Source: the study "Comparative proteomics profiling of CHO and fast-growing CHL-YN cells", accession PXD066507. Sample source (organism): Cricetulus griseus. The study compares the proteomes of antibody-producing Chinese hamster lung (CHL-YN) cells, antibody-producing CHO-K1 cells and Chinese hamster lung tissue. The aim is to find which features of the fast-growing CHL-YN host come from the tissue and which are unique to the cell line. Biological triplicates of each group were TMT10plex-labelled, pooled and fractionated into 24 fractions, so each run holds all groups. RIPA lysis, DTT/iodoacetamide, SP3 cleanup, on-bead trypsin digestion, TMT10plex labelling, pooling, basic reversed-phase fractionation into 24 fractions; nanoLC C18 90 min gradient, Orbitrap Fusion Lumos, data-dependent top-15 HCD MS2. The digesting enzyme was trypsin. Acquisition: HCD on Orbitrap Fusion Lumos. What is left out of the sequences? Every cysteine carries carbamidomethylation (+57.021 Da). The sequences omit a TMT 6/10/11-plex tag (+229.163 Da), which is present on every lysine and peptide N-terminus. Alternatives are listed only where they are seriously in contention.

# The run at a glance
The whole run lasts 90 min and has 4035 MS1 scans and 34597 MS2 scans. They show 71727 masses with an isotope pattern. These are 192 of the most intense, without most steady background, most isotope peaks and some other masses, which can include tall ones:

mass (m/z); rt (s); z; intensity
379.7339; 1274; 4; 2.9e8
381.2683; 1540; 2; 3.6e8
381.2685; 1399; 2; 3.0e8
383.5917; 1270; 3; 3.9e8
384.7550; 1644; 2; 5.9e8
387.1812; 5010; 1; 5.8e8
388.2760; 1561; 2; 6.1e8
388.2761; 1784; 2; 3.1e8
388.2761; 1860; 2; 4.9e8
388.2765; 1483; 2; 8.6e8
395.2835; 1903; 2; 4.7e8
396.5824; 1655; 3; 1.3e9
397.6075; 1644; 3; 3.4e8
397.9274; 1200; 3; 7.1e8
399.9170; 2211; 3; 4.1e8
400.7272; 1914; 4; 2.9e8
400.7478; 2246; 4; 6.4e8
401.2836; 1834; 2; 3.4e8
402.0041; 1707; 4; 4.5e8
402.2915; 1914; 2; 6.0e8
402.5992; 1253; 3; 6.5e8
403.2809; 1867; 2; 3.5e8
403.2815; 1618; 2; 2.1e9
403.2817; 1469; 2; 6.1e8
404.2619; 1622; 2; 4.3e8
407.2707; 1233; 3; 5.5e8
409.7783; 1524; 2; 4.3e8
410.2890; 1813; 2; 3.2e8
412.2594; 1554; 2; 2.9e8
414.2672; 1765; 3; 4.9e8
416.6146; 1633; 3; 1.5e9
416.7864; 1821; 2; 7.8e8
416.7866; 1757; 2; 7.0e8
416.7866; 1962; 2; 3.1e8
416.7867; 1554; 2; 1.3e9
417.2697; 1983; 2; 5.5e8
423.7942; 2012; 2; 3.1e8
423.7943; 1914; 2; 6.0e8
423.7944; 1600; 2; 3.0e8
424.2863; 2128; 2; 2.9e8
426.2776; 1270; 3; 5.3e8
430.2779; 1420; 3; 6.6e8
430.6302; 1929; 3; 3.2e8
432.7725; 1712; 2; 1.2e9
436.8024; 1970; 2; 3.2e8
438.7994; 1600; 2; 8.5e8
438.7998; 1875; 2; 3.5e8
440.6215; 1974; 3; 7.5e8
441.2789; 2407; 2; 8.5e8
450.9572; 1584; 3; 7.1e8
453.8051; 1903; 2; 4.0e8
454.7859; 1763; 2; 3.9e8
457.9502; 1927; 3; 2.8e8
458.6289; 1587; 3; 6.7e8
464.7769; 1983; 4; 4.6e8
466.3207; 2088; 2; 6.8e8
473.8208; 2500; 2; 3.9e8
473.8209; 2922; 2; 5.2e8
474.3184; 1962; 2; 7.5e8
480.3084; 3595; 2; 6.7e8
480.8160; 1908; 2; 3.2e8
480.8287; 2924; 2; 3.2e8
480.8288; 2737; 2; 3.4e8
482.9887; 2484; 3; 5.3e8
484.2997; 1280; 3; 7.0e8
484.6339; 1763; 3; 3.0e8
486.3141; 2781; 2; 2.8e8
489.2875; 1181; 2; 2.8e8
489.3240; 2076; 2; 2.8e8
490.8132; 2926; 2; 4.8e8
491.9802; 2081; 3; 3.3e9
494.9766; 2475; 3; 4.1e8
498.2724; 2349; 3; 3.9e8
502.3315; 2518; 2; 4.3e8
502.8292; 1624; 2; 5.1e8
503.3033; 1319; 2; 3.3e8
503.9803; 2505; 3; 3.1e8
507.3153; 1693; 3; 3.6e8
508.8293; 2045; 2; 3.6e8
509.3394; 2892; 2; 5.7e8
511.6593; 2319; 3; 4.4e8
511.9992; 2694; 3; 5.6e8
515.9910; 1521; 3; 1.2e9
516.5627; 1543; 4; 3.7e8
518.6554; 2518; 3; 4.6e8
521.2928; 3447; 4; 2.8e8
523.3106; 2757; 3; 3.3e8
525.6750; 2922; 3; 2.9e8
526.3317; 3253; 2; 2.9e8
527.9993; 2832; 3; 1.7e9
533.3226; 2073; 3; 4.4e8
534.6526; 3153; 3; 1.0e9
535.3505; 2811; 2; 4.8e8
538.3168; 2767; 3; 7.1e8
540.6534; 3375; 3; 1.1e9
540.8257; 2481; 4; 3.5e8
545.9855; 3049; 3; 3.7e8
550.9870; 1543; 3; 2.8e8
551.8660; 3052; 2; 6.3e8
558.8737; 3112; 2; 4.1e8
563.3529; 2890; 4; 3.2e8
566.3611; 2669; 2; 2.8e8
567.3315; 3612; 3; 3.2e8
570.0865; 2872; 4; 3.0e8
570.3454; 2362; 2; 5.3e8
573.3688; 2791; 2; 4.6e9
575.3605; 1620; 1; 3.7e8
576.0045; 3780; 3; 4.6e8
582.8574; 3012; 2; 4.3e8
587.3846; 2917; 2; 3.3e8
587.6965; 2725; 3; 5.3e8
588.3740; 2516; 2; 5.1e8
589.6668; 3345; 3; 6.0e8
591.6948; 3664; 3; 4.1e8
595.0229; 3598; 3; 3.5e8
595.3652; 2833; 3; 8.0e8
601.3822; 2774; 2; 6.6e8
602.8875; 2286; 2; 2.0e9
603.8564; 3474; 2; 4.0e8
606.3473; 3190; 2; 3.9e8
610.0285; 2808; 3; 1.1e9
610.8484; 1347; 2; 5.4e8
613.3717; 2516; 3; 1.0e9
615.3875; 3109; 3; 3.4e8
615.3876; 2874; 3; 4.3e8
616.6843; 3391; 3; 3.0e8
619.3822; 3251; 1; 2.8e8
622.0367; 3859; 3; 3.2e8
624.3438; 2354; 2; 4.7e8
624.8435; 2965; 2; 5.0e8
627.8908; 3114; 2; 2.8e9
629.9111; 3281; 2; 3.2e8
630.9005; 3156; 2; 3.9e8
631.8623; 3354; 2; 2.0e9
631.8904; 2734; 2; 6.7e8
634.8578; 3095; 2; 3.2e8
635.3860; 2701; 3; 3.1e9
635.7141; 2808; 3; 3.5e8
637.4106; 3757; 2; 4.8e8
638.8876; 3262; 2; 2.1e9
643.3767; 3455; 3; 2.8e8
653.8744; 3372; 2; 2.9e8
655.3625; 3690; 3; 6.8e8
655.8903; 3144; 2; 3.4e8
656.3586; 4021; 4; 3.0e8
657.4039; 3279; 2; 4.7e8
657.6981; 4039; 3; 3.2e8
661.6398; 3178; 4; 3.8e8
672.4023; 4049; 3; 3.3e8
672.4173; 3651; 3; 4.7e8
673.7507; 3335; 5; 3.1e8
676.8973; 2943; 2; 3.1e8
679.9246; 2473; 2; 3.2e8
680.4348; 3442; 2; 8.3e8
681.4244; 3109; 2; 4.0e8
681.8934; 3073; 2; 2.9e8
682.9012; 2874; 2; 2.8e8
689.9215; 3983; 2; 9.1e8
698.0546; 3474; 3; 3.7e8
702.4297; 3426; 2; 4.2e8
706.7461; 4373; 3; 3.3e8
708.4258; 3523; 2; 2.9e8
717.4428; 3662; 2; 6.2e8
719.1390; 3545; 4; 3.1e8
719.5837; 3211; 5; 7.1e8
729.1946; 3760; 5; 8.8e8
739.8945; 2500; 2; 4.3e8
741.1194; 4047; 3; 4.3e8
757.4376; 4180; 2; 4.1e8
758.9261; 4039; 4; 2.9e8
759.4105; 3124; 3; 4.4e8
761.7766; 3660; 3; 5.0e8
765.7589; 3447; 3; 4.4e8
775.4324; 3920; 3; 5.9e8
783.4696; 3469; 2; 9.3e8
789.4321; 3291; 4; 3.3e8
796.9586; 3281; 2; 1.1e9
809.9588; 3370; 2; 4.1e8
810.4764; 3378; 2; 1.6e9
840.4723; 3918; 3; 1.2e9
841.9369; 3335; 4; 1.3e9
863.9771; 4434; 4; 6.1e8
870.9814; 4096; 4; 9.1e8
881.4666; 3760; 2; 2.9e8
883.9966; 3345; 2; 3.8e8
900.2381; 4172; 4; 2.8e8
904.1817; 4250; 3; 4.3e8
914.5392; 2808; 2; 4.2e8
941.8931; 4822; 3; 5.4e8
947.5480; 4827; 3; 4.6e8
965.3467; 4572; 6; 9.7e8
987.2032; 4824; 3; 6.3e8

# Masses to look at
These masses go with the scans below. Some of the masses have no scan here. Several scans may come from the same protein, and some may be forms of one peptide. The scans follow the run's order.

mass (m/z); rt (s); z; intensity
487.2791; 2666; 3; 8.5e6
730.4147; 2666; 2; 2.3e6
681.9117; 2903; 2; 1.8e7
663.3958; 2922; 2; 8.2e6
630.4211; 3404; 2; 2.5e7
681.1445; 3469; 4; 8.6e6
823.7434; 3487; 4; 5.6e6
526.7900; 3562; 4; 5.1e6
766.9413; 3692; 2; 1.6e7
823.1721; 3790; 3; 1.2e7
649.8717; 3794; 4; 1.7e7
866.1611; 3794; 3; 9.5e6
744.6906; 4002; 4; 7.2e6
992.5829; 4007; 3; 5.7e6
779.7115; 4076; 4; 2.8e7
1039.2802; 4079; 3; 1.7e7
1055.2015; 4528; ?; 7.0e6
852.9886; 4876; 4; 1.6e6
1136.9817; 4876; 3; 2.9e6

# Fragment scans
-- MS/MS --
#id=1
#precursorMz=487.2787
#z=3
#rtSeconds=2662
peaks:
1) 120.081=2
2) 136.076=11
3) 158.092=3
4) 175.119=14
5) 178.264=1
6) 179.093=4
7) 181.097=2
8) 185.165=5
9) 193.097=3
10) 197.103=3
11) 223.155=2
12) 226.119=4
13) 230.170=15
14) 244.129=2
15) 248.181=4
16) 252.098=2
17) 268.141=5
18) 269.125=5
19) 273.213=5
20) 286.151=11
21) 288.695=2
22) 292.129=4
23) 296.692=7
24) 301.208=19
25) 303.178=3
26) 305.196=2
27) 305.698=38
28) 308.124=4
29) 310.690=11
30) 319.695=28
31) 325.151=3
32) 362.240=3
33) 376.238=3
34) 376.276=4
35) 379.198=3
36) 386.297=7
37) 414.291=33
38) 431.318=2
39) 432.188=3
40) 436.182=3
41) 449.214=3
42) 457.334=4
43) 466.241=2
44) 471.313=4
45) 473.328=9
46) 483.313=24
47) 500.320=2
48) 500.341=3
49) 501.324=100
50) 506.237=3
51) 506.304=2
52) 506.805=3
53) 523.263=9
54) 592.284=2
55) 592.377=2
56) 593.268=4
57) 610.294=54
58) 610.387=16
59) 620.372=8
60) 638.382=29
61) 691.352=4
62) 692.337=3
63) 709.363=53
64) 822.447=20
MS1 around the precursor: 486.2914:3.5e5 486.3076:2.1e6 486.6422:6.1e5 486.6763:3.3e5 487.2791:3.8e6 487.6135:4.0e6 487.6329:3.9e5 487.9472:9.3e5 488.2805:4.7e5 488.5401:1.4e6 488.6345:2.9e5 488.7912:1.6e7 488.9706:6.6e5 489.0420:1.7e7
Best hit: AISHLVSGYQR (very high)
Assigned peaks: imm(Y) at 136.08, y1-NH3 at 158.09, y1 at 175.12, int. VSG-H2O at 226.12, tag ion at 230.17, int. VSG at 244.13, a1 at 273.21, y2-NH3 at 286.15, int. YQ at 292.13, b1 at 301.21, y2 at 303.18, int. SGY at 308.12, b4-H2O²⁺ at 310.69, b4²⁺ at 319.70, b5²⁺ at 376.24, a2 at 386.30, b2 at 414.29, int. SGYQ at 436.18, y3-NH3 at 449.21, y3 at 466.24, a3 at 473.33, b3-H2O at 483.31, b3 at 501.32, y4-NH3 at 506.24, y4 at 523.26, y5-H2O at 592.28, y5-NH3 at 593.27, y5 at 610.29, a4 at 610.39, b4-H2O at 620.37, b4 at 638.38, y6-H2O at 691.35, y6-NH3 at 692.34, y6 at 709.36, y7 at 822.45

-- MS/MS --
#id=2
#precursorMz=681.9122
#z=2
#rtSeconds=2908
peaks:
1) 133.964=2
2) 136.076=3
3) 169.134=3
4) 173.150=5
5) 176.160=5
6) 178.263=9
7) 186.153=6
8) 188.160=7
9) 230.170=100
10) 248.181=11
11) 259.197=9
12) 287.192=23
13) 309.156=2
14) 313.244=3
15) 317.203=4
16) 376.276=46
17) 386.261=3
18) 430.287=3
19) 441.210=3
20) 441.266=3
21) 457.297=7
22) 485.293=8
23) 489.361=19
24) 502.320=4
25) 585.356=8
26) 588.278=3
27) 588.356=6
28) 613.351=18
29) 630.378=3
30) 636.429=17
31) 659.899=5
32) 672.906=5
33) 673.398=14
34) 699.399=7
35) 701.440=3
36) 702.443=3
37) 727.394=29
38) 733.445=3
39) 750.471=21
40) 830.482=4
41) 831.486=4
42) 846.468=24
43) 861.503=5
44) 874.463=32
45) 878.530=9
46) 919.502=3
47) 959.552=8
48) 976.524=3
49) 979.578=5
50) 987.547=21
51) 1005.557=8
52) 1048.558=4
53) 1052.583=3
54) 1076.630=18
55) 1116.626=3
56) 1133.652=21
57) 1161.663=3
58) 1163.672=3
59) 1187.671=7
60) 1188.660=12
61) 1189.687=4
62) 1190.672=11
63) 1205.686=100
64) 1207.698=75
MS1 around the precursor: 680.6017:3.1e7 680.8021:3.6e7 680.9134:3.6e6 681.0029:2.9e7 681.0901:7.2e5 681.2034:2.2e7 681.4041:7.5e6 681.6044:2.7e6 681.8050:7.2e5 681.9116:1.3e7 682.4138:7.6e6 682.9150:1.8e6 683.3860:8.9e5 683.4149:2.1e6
Best hit: GPTQNFIK (very high)
Assigned peaks: tag ion at 230.17, a1 at 259.20, b1 at 287.19, y1 at 376.28, int. PTQN at 441.21, a3 at 457.30, b3 at 485.29, y2 at 489.36, a4 at 585.36, int. PTQNF at 588.28, b4 at 613.35, y3 at 636.43, precursor-H2O²⁺ at 672.91, precursor-NH3²⁺ at 673.40, a5 at 699.40, b5 at 727.39, y4-NH3 at 733.45, y4 at 750.47, a6 at 846.47, y5-NH3 at 861.50, b6 at 874.46, y5 at 878.53, a7 at 959.55, y6 at 979.58, b7 at 987.55, y7 at 1076.63

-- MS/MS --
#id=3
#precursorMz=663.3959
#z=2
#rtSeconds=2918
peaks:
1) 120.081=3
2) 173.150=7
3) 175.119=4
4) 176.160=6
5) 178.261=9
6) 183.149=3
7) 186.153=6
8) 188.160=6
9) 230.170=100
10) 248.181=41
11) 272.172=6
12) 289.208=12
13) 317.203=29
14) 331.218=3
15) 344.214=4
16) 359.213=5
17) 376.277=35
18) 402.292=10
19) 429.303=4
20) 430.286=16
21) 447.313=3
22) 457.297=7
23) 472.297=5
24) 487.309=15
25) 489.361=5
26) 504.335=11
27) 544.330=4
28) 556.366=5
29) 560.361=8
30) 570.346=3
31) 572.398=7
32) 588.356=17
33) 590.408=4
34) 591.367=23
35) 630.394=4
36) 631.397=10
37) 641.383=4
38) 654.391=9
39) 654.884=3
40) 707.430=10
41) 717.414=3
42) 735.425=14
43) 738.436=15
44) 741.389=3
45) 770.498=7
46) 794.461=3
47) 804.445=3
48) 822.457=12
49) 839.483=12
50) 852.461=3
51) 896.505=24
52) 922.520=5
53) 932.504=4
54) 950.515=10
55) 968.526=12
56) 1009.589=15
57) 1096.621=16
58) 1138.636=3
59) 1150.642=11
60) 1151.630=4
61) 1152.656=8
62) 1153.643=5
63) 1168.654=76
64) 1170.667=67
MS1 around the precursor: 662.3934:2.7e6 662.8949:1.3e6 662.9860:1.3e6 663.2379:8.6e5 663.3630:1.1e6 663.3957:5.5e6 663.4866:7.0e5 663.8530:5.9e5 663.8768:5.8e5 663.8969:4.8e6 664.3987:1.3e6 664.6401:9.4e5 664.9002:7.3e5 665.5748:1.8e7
Best hit: SLGTFSQK (very high)
Assigned peaks: imm(F) at 120.08, tag ion at 230.17, a1 at 289.21, b1 at 317.20, y1 at 376.28, a2 at 402.29, b2 at 430.29, b3 at 487.31, y2 at 504.34, a4 at 560.36, b4-H2O at 570.35, b4 at 588.36, y3 at 591.37, precursor-H2O²⁺ at 654.39, precursor-NH3²⁺ at 654.88, a5 at 707.43, b5-H2O at 717.41, b5 at 735.43, y4 at 738.44, a6 at 794.46, b6-H2O at 804.45, b6 at 822.46, y5 at 839.48, y6 at 896.51, a7 at 922.52, b7-H2O at 932.50, b7 at 950.52, y7 at 1009.59

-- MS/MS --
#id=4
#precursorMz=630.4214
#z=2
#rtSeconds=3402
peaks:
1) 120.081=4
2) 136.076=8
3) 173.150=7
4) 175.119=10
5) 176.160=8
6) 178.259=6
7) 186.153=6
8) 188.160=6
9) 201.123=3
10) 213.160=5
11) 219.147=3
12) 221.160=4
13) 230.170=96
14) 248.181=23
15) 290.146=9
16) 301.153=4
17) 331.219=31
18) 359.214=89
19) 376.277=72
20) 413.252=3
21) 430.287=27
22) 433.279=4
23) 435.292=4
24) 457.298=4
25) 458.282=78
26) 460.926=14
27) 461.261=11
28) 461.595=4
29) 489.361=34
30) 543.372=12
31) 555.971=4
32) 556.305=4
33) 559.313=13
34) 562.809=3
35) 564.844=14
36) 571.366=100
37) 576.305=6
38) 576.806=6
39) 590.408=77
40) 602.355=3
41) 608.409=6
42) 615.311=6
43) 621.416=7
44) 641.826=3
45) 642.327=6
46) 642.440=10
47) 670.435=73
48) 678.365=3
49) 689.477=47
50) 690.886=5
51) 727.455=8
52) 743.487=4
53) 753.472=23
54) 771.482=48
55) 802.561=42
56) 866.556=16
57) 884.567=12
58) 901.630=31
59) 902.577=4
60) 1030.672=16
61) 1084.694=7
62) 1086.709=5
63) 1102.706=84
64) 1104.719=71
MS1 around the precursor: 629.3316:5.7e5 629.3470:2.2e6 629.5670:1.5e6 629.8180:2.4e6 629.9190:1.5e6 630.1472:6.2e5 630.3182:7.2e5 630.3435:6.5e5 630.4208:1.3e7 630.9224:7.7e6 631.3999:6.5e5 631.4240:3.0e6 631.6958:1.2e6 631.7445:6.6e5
Best hit: EVLVTIK (very high)
Assigned peaks: int. VT at 201.12, int. VL at 213.16, tag ion at 230.17, a1 at 331.22, b1 at 359.21, y1 at 376.28, a2 at 430.29, b2 at 458.28, y2 at 489.36, a3 at 543.37, b3 at 571.37, y3 at 590.41, precursor-H2O²⁺ at 621.42, a4 at 642.44, b4 at 670.44, y4 at 689.48, a5 at 743.49, b5-H2O at 753.47, b5 at 771.48, y5 at 802.56, b6-H2O at 866.56, b6 at 884.57, y6 at 901.63

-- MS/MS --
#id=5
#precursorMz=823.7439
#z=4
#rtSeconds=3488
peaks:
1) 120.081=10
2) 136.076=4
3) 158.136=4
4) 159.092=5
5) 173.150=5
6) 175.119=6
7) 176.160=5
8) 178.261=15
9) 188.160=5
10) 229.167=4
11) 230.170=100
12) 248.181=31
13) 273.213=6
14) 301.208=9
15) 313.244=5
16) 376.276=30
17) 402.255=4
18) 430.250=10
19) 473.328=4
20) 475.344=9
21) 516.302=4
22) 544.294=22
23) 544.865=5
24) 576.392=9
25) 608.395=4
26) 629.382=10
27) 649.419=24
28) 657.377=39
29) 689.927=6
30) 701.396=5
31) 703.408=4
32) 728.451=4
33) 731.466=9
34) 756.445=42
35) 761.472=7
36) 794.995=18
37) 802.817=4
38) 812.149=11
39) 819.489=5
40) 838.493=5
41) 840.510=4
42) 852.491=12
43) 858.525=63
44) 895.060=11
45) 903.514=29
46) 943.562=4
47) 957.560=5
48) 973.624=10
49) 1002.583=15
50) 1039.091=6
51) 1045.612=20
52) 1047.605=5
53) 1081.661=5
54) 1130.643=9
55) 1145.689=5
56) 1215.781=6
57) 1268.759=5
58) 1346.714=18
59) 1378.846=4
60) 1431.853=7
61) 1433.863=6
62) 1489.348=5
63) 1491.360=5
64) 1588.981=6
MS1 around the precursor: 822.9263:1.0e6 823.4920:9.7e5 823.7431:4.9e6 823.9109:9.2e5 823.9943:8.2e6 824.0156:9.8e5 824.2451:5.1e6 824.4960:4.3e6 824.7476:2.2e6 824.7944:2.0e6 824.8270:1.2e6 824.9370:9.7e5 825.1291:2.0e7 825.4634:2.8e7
Best hit: AENLVFVQTDKPIYKPGQTVK (very high)
Assigned peaks: imm(F) at 120.08, imm(Y) at 136.08, tag ion at 230.17, a1 at 273.21, b1 at 301.21, y1 at 376.28, a2 at 402.26, b2 at 430.25, y2 at 475.34, a3 at 516.30, b3 at 544.29, y3 at 576.39, y7²⁺ at 608.40, a4 at 629.38, y11³⁺ at 649.42, b4 at 657.38, y8²⁺ at 689.93, a5 at 728.45, int. KPIY at 731.47, b5 at 756.45, y5 at 761.47, y10²⁺ at 795.00, b15³⁺ at 812.15, precursor-NH3⁴⁺ at 819.49, y6-H2O at 840.51, b11²⁺ at 852.49, y6 at 858.53, b6 at 903.51, b13²⁺ at 957.56, y11²⁺ at 973.62, b7 at 1002.58, b14²⁺ at 1039.09, y13²⁺ at 1081.66, b8 at 1130.64, y14²⁺ at 1145.69, y7 at 1215.78, y16²⁺ at 1268.76, b10 at 1346.71, y8 at 1378.85, y19²⁺ at 1431.85, y10 at 1588.98

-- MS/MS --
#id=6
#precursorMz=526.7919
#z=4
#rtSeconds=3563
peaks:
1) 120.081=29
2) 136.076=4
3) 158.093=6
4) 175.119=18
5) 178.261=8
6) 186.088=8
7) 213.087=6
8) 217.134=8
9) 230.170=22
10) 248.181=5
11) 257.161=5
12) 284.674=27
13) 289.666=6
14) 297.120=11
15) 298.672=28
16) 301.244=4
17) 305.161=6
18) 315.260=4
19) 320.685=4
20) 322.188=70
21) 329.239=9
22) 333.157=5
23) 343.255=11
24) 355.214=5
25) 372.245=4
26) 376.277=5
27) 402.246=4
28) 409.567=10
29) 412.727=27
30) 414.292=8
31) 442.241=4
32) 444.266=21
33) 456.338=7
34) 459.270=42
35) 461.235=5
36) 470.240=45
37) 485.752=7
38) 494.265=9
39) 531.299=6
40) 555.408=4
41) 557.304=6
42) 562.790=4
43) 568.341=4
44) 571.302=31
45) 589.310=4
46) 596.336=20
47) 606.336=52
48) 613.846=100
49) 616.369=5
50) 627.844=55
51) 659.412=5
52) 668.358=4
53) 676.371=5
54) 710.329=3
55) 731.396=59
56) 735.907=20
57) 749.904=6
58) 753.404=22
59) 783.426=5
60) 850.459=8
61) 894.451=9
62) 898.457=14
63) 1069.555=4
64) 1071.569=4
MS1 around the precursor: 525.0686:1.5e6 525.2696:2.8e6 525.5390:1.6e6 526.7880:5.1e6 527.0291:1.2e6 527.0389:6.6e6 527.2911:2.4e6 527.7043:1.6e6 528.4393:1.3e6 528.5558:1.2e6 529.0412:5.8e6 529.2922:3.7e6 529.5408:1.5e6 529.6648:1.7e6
Best hit: VDSHYRPGLPFFGQVR (high)
Assigned peaks: imm(F) at 120.08, imm(Y) at 136.08, y1-NH3 at 158.09, y1 at 175.12, tag ion at 230.17, y2-NH3 at 257.16, a1 at 301.24, b1 at 329.24, int. FGQ at 333.16, y3 at 402.25, y4-NH3 at 442.24, b2 at 444.27, y4 at 459.27, b6-NH3²⁺ at 485.75, b6²⁺ at 494.27, b3 at 531.30, b8-NH3²⁺ at 562.79, b8²⁺ at 571.30, y5-NH3 at 589.31, y5 at 606.34, b9²⁺ at 627.84, b4 at 668.36, b10²⁺ at 676.37, b11²⁺ at 749.90, y6 at 753.40, y7 at 850.46

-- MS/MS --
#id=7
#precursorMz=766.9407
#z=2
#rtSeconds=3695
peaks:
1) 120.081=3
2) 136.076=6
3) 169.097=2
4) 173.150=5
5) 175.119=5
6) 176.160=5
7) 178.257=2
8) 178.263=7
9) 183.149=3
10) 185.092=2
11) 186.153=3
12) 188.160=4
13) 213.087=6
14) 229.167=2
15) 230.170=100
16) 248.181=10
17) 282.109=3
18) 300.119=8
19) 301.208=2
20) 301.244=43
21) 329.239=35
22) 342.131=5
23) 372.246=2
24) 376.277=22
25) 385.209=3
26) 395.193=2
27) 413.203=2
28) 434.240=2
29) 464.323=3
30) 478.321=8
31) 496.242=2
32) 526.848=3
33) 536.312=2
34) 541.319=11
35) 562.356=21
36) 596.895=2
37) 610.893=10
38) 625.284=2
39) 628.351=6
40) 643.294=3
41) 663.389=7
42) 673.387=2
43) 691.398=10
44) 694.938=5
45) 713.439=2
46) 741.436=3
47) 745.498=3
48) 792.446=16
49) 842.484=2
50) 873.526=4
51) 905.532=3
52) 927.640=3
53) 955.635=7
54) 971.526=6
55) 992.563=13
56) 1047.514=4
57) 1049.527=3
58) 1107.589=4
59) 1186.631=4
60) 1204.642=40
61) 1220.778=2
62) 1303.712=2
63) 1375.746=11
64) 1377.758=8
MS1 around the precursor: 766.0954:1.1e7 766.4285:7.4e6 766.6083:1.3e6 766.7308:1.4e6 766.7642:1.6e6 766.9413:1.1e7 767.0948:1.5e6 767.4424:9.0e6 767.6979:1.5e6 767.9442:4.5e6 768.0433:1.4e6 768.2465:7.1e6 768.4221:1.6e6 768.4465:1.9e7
Best hit: VPDSITEWK (very high)
Assigned peaks: int. PD-CO at 185.09, int. PD at 213.09, tag ion at 230.17, int. PDS-H2O at 282.11, int. PDS at 300.12, a1 at 301.24, b1 at 329.24, y1 at 376.28, int. PDSI at 413.20, b3 at 541.32, y2 at 562.36, b4 at 628.35, int. PDSITE at 643.29, y3-H2O at 673.39, y3 at 691.40, a5 at 713.44, b5 at 741.44, y4 at 792.45, b6 at 842.48, y5 at 905.53, b7 at 971.53, y6 at 992.56, y7 at 1107.59, y8-H2O at 1186.63, y8 at 1204.64
Probable co-eluting peptide: ASKPLPPAPAPDEYLVSPITGEK (4+), giving y4 at 663.39, b3 at 745.50, y6 at 873.53, b5 at 955.64, b8 at 1220.78

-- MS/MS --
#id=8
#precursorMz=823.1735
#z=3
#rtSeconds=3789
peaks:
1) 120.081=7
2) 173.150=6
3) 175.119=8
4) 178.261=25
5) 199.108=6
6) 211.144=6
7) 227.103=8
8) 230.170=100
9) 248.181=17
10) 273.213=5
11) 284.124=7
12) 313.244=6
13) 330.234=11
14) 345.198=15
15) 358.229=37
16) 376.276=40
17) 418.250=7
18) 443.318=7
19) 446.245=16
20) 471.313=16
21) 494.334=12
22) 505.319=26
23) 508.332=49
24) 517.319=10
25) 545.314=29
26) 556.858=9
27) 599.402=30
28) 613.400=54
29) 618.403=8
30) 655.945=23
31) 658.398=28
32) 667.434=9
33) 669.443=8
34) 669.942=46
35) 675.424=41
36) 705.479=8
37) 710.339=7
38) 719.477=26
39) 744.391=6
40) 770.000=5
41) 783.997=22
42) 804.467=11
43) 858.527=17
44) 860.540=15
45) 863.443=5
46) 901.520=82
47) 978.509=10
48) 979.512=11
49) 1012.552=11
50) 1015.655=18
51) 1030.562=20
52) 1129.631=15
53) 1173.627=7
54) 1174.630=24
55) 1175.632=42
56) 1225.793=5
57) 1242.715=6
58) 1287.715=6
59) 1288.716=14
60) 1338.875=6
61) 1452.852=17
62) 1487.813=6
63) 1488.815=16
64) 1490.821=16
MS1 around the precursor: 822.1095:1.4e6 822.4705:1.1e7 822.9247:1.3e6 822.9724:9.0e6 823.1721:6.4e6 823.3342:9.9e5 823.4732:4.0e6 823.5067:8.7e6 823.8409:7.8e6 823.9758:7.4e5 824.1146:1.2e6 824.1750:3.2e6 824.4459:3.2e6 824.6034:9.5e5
Best hit: DTVIKPLLVEPEGIEK (very high)
Assigned peaks: int. EP-CO at 199.11, int. PL at 211.14, int. EP at 227.10, tag ion at 230.17, int. PEG at 284.12, b1 at 345.20, y1 at 376.28, a2 at 418.25, b2 at 446.25, y2 at 505.32, b5²⁺ at 508.33, a3 at 517.32, b3 at 545.31, b6²⁺ at 556.86, b7²⁺ at 613.40, y3 at 618.40, b4 at 658.40, b8²⁺ at 669.94, y4 at 675.42, b9²⁺ at 719.48, b10²⁺ at 784.00, y5 at 804.47, y6 at 901.52, y7-H2O at 1012.55, b5 at 1015.66, y7 at 1030.56, y8 at 1129.63, b7 at 1225.79, y9 at 1242.72, b8 at 1338.88, y11 at 1452.85

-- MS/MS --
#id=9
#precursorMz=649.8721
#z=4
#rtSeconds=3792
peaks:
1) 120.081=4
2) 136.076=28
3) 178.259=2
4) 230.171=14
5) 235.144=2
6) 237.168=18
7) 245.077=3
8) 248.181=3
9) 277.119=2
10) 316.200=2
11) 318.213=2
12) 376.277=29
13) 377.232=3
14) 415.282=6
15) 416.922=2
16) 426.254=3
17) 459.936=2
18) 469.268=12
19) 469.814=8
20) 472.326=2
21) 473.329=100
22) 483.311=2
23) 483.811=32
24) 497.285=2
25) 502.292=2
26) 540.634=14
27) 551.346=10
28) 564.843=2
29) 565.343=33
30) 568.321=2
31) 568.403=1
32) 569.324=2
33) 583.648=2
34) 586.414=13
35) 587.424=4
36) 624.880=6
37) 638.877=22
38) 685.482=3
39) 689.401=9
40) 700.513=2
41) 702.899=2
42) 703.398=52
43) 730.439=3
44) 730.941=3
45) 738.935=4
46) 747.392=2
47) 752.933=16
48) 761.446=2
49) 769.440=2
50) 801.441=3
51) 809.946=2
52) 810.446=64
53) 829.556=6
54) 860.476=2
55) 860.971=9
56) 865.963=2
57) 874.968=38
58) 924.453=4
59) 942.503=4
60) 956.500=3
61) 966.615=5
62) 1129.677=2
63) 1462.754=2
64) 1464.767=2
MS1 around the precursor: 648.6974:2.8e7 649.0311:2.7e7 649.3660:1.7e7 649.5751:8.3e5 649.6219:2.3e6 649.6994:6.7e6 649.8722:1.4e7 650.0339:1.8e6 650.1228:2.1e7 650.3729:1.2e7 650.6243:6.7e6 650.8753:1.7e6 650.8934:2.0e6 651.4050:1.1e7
Best hit: KIEHYFEVDEYVLPK (very high)
Assigned peaks: imm(F) at 120.08, imm(Y) at 136.08, tag ion at 230.17, y2²⁺ at 237.17, int. DE at 245.08, int. FE at 277.12, y1 at 376.28, b5³⁺ at 377.23, b3²⁺ at 415.28, b6³⁺ at 426.25, b7³⁺ at 469.27, y2 at 473.33, b4²⁺ at 483.81, b8³⁺ at 502.29, b9³⁺ at 540.63, b5²⁺ at 565.34, y3-H2O at 568.40, b10³⁺ at 583.65, y3 at 586.41, b1 at 587.42, b6²⁺ at 638.88, y4 at 685.48, b2 at 700.51, b7²⁺ at 703.40, b8²⁺ at 752.93, b9-H2O²⁺ at 801.44, b9²⁺ at 810.45, b3 at 829.56, b10-H2O²⁺ at 865.96, b10²⁺ at 874.97, b11²⁺ at 956.50, b4 at 966.62, b5 at 1129.68

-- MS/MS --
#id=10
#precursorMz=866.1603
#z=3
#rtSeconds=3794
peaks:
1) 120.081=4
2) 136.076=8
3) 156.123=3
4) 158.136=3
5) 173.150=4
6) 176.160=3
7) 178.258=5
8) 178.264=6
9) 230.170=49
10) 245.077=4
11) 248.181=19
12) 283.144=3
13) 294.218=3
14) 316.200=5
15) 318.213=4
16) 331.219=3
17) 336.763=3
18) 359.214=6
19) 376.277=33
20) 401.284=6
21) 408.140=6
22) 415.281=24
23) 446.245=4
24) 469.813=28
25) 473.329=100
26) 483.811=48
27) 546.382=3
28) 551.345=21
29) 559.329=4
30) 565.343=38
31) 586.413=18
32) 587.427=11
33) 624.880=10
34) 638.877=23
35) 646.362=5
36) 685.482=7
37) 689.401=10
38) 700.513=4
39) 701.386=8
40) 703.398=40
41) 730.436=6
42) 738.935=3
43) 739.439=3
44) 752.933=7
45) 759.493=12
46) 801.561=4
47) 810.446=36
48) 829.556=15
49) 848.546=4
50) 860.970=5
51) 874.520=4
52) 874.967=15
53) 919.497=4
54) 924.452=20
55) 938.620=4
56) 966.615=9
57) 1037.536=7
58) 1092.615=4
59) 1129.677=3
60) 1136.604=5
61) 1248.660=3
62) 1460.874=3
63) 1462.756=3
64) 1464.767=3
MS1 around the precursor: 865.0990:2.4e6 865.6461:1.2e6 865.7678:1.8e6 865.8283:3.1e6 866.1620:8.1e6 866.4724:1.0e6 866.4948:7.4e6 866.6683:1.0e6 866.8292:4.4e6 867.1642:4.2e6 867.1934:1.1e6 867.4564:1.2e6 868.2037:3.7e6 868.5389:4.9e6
Same neutral mass as scan 9, in a different charge state and at about the same time. Shared peaks include that scan's b7²⁺, b8²⁺, b9²⁺, b10²⁺, y1, y2, y3 and y4.
Best hit: KIEHYFEVDEYVLPK (very high)
Assigned peaks: imm(F) at 120.08, imm(Y) at 136.08, tag ion at 230.17, int. DE at 245.08, b1²⁺ at 294.22, y1 at 376.28, int. DEY at 408.14, b3²⁺ at 415.28, y2 at 473.33, b4²⁺ at 483.81, b5²⁺ at 565.34, y3 at 586.41, b1 at 587.43, b6²⁺ at 638.88, y4 at 685.48, b2 at 700.51, b7²⁺ at 703.40, b8²⁺ at 752.93, a3 at 801.56, b9²⁺ at 810.45, b3 at 829.56, y5 at 848.55, b10²⁺ at 874.97, a4 at 938.62, b4 at 966.62, y7 at 1092.62, b5 at 1129.68

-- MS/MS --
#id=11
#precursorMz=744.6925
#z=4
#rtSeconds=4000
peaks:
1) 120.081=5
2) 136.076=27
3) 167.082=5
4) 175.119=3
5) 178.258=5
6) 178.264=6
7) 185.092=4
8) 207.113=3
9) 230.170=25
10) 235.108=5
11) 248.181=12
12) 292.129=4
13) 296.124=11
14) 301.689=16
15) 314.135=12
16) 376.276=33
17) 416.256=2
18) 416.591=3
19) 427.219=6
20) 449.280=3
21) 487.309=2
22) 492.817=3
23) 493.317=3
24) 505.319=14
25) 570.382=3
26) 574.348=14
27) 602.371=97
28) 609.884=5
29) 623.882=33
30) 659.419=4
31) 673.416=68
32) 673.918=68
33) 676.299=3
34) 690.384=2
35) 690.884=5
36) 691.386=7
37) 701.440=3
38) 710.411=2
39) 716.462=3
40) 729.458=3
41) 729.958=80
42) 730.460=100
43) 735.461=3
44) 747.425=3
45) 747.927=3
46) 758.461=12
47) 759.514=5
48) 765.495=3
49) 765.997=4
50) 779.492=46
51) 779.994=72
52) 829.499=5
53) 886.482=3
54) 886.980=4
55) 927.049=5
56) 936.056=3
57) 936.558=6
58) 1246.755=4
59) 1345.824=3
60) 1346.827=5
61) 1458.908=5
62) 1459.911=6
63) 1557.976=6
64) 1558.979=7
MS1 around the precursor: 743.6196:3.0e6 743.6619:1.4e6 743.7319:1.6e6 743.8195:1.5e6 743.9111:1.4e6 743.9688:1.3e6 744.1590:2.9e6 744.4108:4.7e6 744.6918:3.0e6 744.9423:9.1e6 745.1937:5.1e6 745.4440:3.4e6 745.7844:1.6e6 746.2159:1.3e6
Best hit: TAKPQYVVLVPSELYAGVPEK (very high)
Assigned peaks: imm(Y) at 136.08, int. PS-H2O at 167.08, int. PS at 185.09, int. YA-CO at 207.11, tag ion at 230.17, int. YA at 235.11, int. QY at 292.13, int. PSE-H2O at 296.12, y3²⁺ at 301.69, int. PSE at 314.14, y1 at 376.28, int. PSEL at 427.22, y2-H2O at 487.31, b5²⁺ at 492.82, b5²⁺ M+1 at 493.32, y2 at 505.32, b6²⁺ at 574.35, y3 at 602.37, b7²⁺ at 623.88, b8²⁺ at 673.42, b8²⁺ M+1 at 673.92, y4 at 701.44, b9²⁺ at 729.96, b9²⁺ M+1 at 730.46, y5 at 758.46, b3 at 759.51, b10²⁺ at 779.49, b10²⁺ M+1 at 779.99, y6 at 829.50, b13-H2O²⁺ at 927.05, b13²⁺ at 936.06, b13²⁺ M+1 at 936.56, b7 at 1246.76, b8 at 1345.82, b8 M+1 at 1346.83, b9 at 1458.91, b9 M+1 at 1459.91, b10 at 1557.98, b10 M+1 at 1558.98

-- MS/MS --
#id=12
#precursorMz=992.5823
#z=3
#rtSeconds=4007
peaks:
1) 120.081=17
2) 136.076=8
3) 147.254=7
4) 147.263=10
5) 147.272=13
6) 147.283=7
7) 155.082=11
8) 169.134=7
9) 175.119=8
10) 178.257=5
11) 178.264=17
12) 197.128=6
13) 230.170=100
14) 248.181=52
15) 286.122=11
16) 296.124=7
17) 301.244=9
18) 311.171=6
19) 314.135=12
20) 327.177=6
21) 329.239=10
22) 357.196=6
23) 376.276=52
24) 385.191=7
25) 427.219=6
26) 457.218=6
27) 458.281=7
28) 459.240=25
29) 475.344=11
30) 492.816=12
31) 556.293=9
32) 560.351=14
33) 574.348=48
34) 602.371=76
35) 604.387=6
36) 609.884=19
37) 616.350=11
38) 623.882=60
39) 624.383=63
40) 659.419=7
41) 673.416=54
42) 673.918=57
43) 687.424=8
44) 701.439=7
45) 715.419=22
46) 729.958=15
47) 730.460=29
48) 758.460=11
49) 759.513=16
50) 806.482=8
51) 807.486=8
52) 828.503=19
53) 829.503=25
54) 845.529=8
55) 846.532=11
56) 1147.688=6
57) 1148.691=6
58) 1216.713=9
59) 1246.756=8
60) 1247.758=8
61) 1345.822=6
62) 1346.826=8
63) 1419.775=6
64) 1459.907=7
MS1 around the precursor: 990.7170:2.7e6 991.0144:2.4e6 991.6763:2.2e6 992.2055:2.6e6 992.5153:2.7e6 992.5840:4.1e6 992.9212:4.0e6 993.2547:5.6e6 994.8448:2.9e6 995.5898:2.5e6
The same neutral mass as scan 11, at another charge and at about the same time. Shared peaks include scan 11's b8, b8²⁺, b9²⁺, y1, y3, y4, y5 and y6.
Best hit: TAKPQYVVLVPSELYAGVPEK (very high)
Assigned peaks: imm(Y) at 136.08, tag ion at 230.17, int. PSE-H2O at 296.12, int. PSE at 314.14, y1 at 376.28, int. PSEL at 427.22, b5²⁺ at 492.82, b6²⁺ at 574.35, y3 at 602.37, b7²⁺ at 623.88, b7²⁺ M+1 at 624.38, b8²⁺ at 673.42, b8²⁺ M+1 at 673.92, y4 at 701.44, b9²⁺ at 729.96, y5 at 758.46, b3 at 759.51, y6 at 829.50, b6 at 1147.69, b6 M+1 at 1148.69, b7 at 1246.76, b7 M+1 at 1247.76, b8 at 1345.82, b8 M+1 at 1346.83

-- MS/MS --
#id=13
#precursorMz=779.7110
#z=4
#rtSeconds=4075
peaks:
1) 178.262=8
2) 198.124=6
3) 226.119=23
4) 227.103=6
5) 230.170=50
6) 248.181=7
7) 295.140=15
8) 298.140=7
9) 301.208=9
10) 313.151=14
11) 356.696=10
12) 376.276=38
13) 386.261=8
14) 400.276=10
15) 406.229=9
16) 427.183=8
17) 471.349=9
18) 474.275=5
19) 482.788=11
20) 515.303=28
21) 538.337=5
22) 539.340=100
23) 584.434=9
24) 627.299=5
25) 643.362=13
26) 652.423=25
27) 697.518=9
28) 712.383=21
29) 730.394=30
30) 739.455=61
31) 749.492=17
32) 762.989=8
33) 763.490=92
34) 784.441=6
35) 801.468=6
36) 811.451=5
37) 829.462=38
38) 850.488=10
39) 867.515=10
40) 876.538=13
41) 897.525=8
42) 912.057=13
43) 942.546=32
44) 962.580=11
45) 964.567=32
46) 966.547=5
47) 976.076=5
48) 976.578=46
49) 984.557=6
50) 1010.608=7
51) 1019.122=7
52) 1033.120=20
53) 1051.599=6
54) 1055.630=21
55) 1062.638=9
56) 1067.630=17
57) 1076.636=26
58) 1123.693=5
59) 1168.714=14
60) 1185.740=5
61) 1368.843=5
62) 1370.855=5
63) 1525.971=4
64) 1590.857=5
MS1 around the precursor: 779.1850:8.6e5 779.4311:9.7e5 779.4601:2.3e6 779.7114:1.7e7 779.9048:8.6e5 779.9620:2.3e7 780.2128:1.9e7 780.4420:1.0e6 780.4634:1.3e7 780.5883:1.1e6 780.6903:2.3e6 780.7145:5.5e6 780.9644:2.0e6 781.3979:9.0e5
Best hit: AVDQSVLLLKPEAELSPQSIYK (very high)
Assigned peaks: int. PQ-CO at 198.12, int. PQ at 226.12, int. PE at 227.10, tag ion at 230.17, int. SPQ-H2O at 295.14, int. PEA at 298.14, b1 at 301.21, int. SPQ at 313.15, y1 at 376.28, b2 at 400.28, int. PEAE at 427.18, int. LK at 471.35, y6-NH3²⁺ at 474.28, y6²⁺ at 482.79, b3 at 515.30, y2 at 539.34, int. LLK at 584.43, int. PEAELS at 627.30, b4 at 643.36, y3 at 652.42, int. LLLK at 697.52, b5-H2O at 712.38, b5 at 730.39, y4 at 739.46, b10²⁺ at 763.49, a6 at 801.47, b6-H2O at 811.45, b6 at 829.46, y5-NH3 at 850.49, y5 at 867.52, b12²⁺ at 876.54, b13²⁺ at 912.06, b7 at 942.55, y6 at 964.57, b14²⁺ at 976.58, b15²⁺ at 1033.12, y7 at 1051.60, b8 at 1055.63, b16-H2O²⁺ at 1067.63, b16²⁺ at 1076.64, b9 at 1168.71, b10 at 1525.97, y12 at 1590.86

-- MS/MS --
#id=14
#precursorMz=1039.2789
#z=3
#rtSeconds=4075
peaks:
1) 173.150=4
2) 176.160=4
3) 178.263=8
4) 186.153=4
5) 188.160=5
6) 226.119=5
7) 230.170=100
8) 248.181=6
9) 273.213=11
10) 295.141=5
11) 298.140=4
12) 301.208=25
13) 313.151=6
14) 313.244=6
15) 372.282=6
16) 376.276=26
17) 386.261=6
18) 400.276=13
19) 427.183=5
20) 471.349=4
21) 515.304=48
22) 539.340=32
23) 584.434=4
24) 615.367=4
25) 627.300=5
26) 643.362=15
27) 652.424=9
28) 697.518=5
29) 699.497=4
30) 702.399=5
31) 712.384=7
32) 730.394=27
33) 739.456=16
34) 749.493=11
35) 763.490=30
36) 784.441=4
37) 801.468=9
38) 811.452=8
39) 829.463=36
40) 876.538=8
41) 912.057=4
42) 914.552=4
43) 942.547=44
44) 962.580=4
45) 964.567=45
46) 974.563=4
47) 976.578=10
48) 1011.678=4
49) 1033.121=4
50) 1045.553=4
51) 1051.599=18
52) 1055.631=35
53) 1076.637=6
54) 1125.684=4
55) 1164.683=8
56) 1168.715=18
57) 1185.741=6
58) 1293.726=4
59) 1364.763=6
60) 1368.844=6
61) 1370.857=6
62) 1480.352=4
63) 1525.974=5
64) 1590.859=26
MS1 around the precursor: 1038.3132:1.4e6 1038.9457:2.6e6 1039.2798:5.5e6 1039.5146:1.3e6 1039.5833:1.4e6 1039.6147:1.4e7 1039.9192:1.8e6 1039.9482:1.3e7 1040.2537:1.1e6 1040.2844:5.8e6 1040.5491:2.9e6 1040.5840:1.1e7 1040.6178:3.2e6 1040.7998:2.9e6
Same neutral mass as scan 13, at another charge and at about the same time. Recurring here: that scan's b16²⁺, y1, y2, y3, y4, y6, y7 and y12.
Best hit: AVDQSVLLLKPEAELSPQSIYK (very high)
Assigned peaks: int. PQ at 226.12, tag ion at 230.17, a1 at 273.21, int. SPQ-H2O at 295.14, int. PEA at 298.14, b1 at 301.21, int. SPQ at 313.15, a2 at 372.28, y1 at 376.28, b2 at 400.28, int. PEAE at 427.18, int. LK at 471.35, b3 at 515.30, y2 at 539.34, int. LLK at 584.43, a4 at 615.37, int. PEAELS at 627.30, b4 at 643.36, y3 at 652.42, int. LLLK at 697.52, a5 at 702.40, b5-H2O at 712.38, b5 at 730.39, y4 at 739.46, b10²⁺ at 763.49, a6 at 801.47, b6-H2O at 811.45, b6 at 829.46, b12²⁺ at 876.54, b13²⁺ at 912.06, a7 at 914.55, b7 at 942.55, y6 at 964.57, y13²⁺ at 974.56, b14²⁺ at 976.58, b15²⁺ at 1033.12, y7 at 1051.60, b8 at 1055.63, b16²⁺ at 1076.64, y8 at 1164.68, b9 at 1168.72, y9 at 1293.73, y10 at 1364.76, b10 at 1525.97, y12 at 1590.86

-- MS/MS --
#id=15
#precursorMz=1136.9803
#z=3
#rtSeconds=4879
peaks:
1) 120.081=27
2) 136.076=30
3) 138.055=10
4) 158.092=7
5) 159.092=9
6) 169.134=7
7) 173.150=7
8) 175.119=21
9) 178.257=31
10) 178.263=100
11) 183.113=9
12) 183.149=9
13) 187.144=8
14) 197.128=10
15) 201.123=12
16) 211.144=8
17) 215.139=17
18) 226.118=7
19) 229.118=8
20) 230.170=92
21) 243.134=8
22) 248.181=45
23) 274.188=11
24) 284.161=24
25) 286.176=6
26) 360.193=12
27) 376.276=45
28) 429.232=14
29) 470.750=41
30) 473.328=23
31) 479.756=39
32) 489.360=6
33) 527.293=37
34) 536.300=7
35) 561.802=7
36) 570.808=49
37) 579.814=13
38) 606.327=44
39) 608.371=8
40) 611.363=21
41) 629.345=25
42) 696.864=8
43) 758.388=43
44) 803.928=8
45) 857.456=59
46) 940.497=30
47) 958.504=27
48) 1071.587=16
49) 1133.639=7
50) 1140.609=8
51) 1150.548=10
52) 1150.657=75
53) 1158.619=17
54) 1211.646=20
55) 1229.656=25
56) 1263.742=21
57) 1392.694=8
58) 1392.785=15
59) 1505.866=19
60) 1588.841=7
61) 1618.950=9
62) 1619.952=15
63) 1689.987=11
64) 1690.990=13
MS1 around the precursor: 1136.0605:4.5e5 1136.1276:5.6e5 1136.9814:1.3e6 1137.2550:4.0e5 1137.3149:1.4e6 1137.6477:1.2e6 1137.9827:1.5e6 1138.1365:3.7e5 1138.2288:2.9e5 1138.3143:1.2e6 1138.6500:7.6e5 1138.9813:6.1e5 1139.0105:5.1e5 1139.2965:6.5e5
Best hit: GGVADEVTLSAYITIALLEIPLTVEHSIVR (very high)
Assigned peaks: imm(Y) at 136.08, y1-NH3 at 158.09, y1 at 175.12, tag ion at 230.17, y2 at 274.19, int. TIA at 286.18, y5 at 611.36, b5 at 629.35, b6 at 758.39, b7 at 857.46, b8-H2O at 940.50, b8 at 958.50, b9 at 1071.59, y10-NH3 at 1133.64, b10-H2O at 1140.61, y10 at 1150.66, b10 at 1158.62, b11-H2O at 1211.65, b11 at 1229.66, y11 at 1263.74, y12 at 1392.79, y13 at 1505.87, b14-H2O at 1588.84, y14 at 1618.95, y14 M+1 at 1619.95, y15 at 1689.99, y15 M+1 at 1690.99

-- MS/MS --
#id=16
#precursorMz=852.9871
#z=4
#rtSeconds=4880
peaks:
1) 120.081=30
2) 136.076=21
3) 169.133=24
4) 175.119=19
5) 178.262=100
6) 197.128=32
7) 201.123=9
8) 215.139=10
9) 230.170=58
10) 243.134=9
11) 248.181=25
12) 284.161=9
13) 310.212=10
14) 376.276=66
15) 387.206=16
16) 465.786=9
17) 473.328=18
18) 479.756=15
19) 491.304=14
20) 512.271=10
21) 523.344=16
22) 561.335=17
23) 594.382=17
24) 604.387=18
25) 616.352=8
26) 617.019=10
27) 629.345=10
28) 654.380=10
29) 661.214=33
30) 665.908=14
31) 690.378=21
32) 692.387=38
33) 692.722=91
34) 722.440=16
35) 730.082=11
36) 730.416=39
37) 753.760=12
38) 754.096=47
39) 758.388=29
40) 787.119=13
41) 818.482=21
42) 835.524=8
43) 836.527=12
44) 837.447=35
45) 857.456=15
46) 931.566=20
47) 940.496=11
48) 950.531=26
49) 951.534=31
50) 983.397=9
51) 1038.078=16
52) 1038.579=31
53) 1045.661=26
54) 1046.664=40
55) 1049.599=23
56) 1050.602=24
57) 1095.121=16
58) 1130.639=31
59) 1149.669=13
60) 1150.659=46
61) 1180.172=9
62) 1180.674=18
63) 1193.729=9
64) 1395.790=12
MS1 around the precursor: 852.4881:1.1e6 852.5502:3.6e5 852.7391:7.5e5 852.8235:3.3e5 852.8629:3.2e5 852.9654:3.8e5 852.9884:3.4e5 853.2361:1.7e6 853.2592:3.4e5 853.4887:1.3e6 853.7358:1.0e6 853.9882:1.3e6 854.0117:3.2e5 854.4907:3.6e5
The same neutral mass as scan 15, in a different charge state and at about the same time. Shared peaks include scan 15's b5, b6, b7, y1 and y10.
Best hit: GGVADEVTLSAYITIALLEIPLTVEHSIVR (low)
Assigned peaks: imm(Y) at 136.08, y1 at 175.12, tag ion at 230.17, b5 at 629.35, b6 at 758.39, b7 at 857.46, b8-H2O at 940.50, y10 at 1150.66
Probable co-eluting peptide: VKEDEDDKTVLDLAVVLFETATLR (4+), giving y5 at 561.34, y6 at 690.38, y7 at 837.45, y8 at 950.53, y9 at 1049.60

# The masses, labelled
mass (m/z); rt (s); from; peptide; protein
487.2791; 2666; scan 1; AISHLVSGYQR; PZP, alpha-2-macroglobulin like (A0A8C2MXY6)
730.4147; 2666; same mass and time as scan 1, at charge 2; AISHLVSGYQR; PZP, alpha-2-macroglobulin like (A0A8C2MXY6)
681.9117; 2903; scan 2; GPTQNFIK; PZP, alpha-2-macroglobulin like (A0A8C2MXY6)
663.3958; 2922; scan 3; SLGTFSQK; PZP, alpha-2-macroglobulin like (A0A8C2MXY6)
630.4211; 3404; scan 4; EVLVTIK; PZP, alpha-2-macroglobulin like (A0A8C2MXY6)
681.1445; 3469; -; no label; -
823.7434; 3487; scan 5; AENLVFVQTDKPIYKPGQTVK; PZP, alpha-2-macroglobulin like (A0A8C2MXY6)
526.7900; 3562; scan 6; VDSHYRPGLPFFGQVR; PZP, alpha-2-macroglobulin like (A0A8C2MXY6)
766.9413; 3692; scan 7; VPDSITEWK; PZP, alpha-2-macroglobulin like (A0A8C2MXY6)
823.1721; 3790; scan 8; DTVIKPLLVEPEGIEK; PZP, alpha-2-macroglobulin like (A0A8C2MXY6)
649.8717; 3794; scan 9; KIEHYFEVDEYVLPK; PZP, alpha-2-macroglobulin like (A0A8C2MXY6)
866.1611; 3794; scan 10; KIEHYFEVDEYVLPK; PZP, alpha-2-macroglobulin like (A0A8C2MXY6)
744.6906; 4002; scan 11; TAKPQYVVLVPSELYAGVPEK; PZP, alpha-2-macroglobulin like (A0A8C2MXY6)
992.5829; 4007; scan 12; TAKPQYVVLVPSELYAGVPEK; PZP, alpha-2-macroglobulin like (A0A8C2MXY6)
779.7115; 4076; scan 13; AVDQSVLLLKPEAELSPQSIYK; PZP, alpha-2-macroglobulin like (A0A8C2MXY6)
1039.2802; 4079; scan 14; AVDQSVLLLKPEAELSPQSIYK; PZP, alpha-2-macroglobulin like (A0A8C2MXY6)
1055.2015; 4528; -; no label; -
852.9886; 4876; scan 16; GGVADEVTLSAYITIALLEIPLTVEHSIVR (uncertain); PZP, alpha-2-macroglobulin like (A0A8C2MXY6), if the peptide is right
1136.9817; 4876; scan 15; GGVADEVTLSAYITIALLEIPLTVEHSIVR; PZP, alpha-2-macroglobulin like (A0A8C2MXY6)

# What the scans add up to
- Scans 1, 2, 3, 4, 5, 6, 7, 8, 9, 10, 11, 12, 13, 14 and 15: 12 peptides of PZP, alpha-2-macroglobulin like (LOC100761806, A0A8C2MXY6). These scans cover residues 25-45, 106-113, 122-142, 209-223, 351-366, 594-615, 755-763, 894-909, 1001-1011, 1090-1119 and 1276-1290 of its 1476 residues. Scan 16 may belong here too.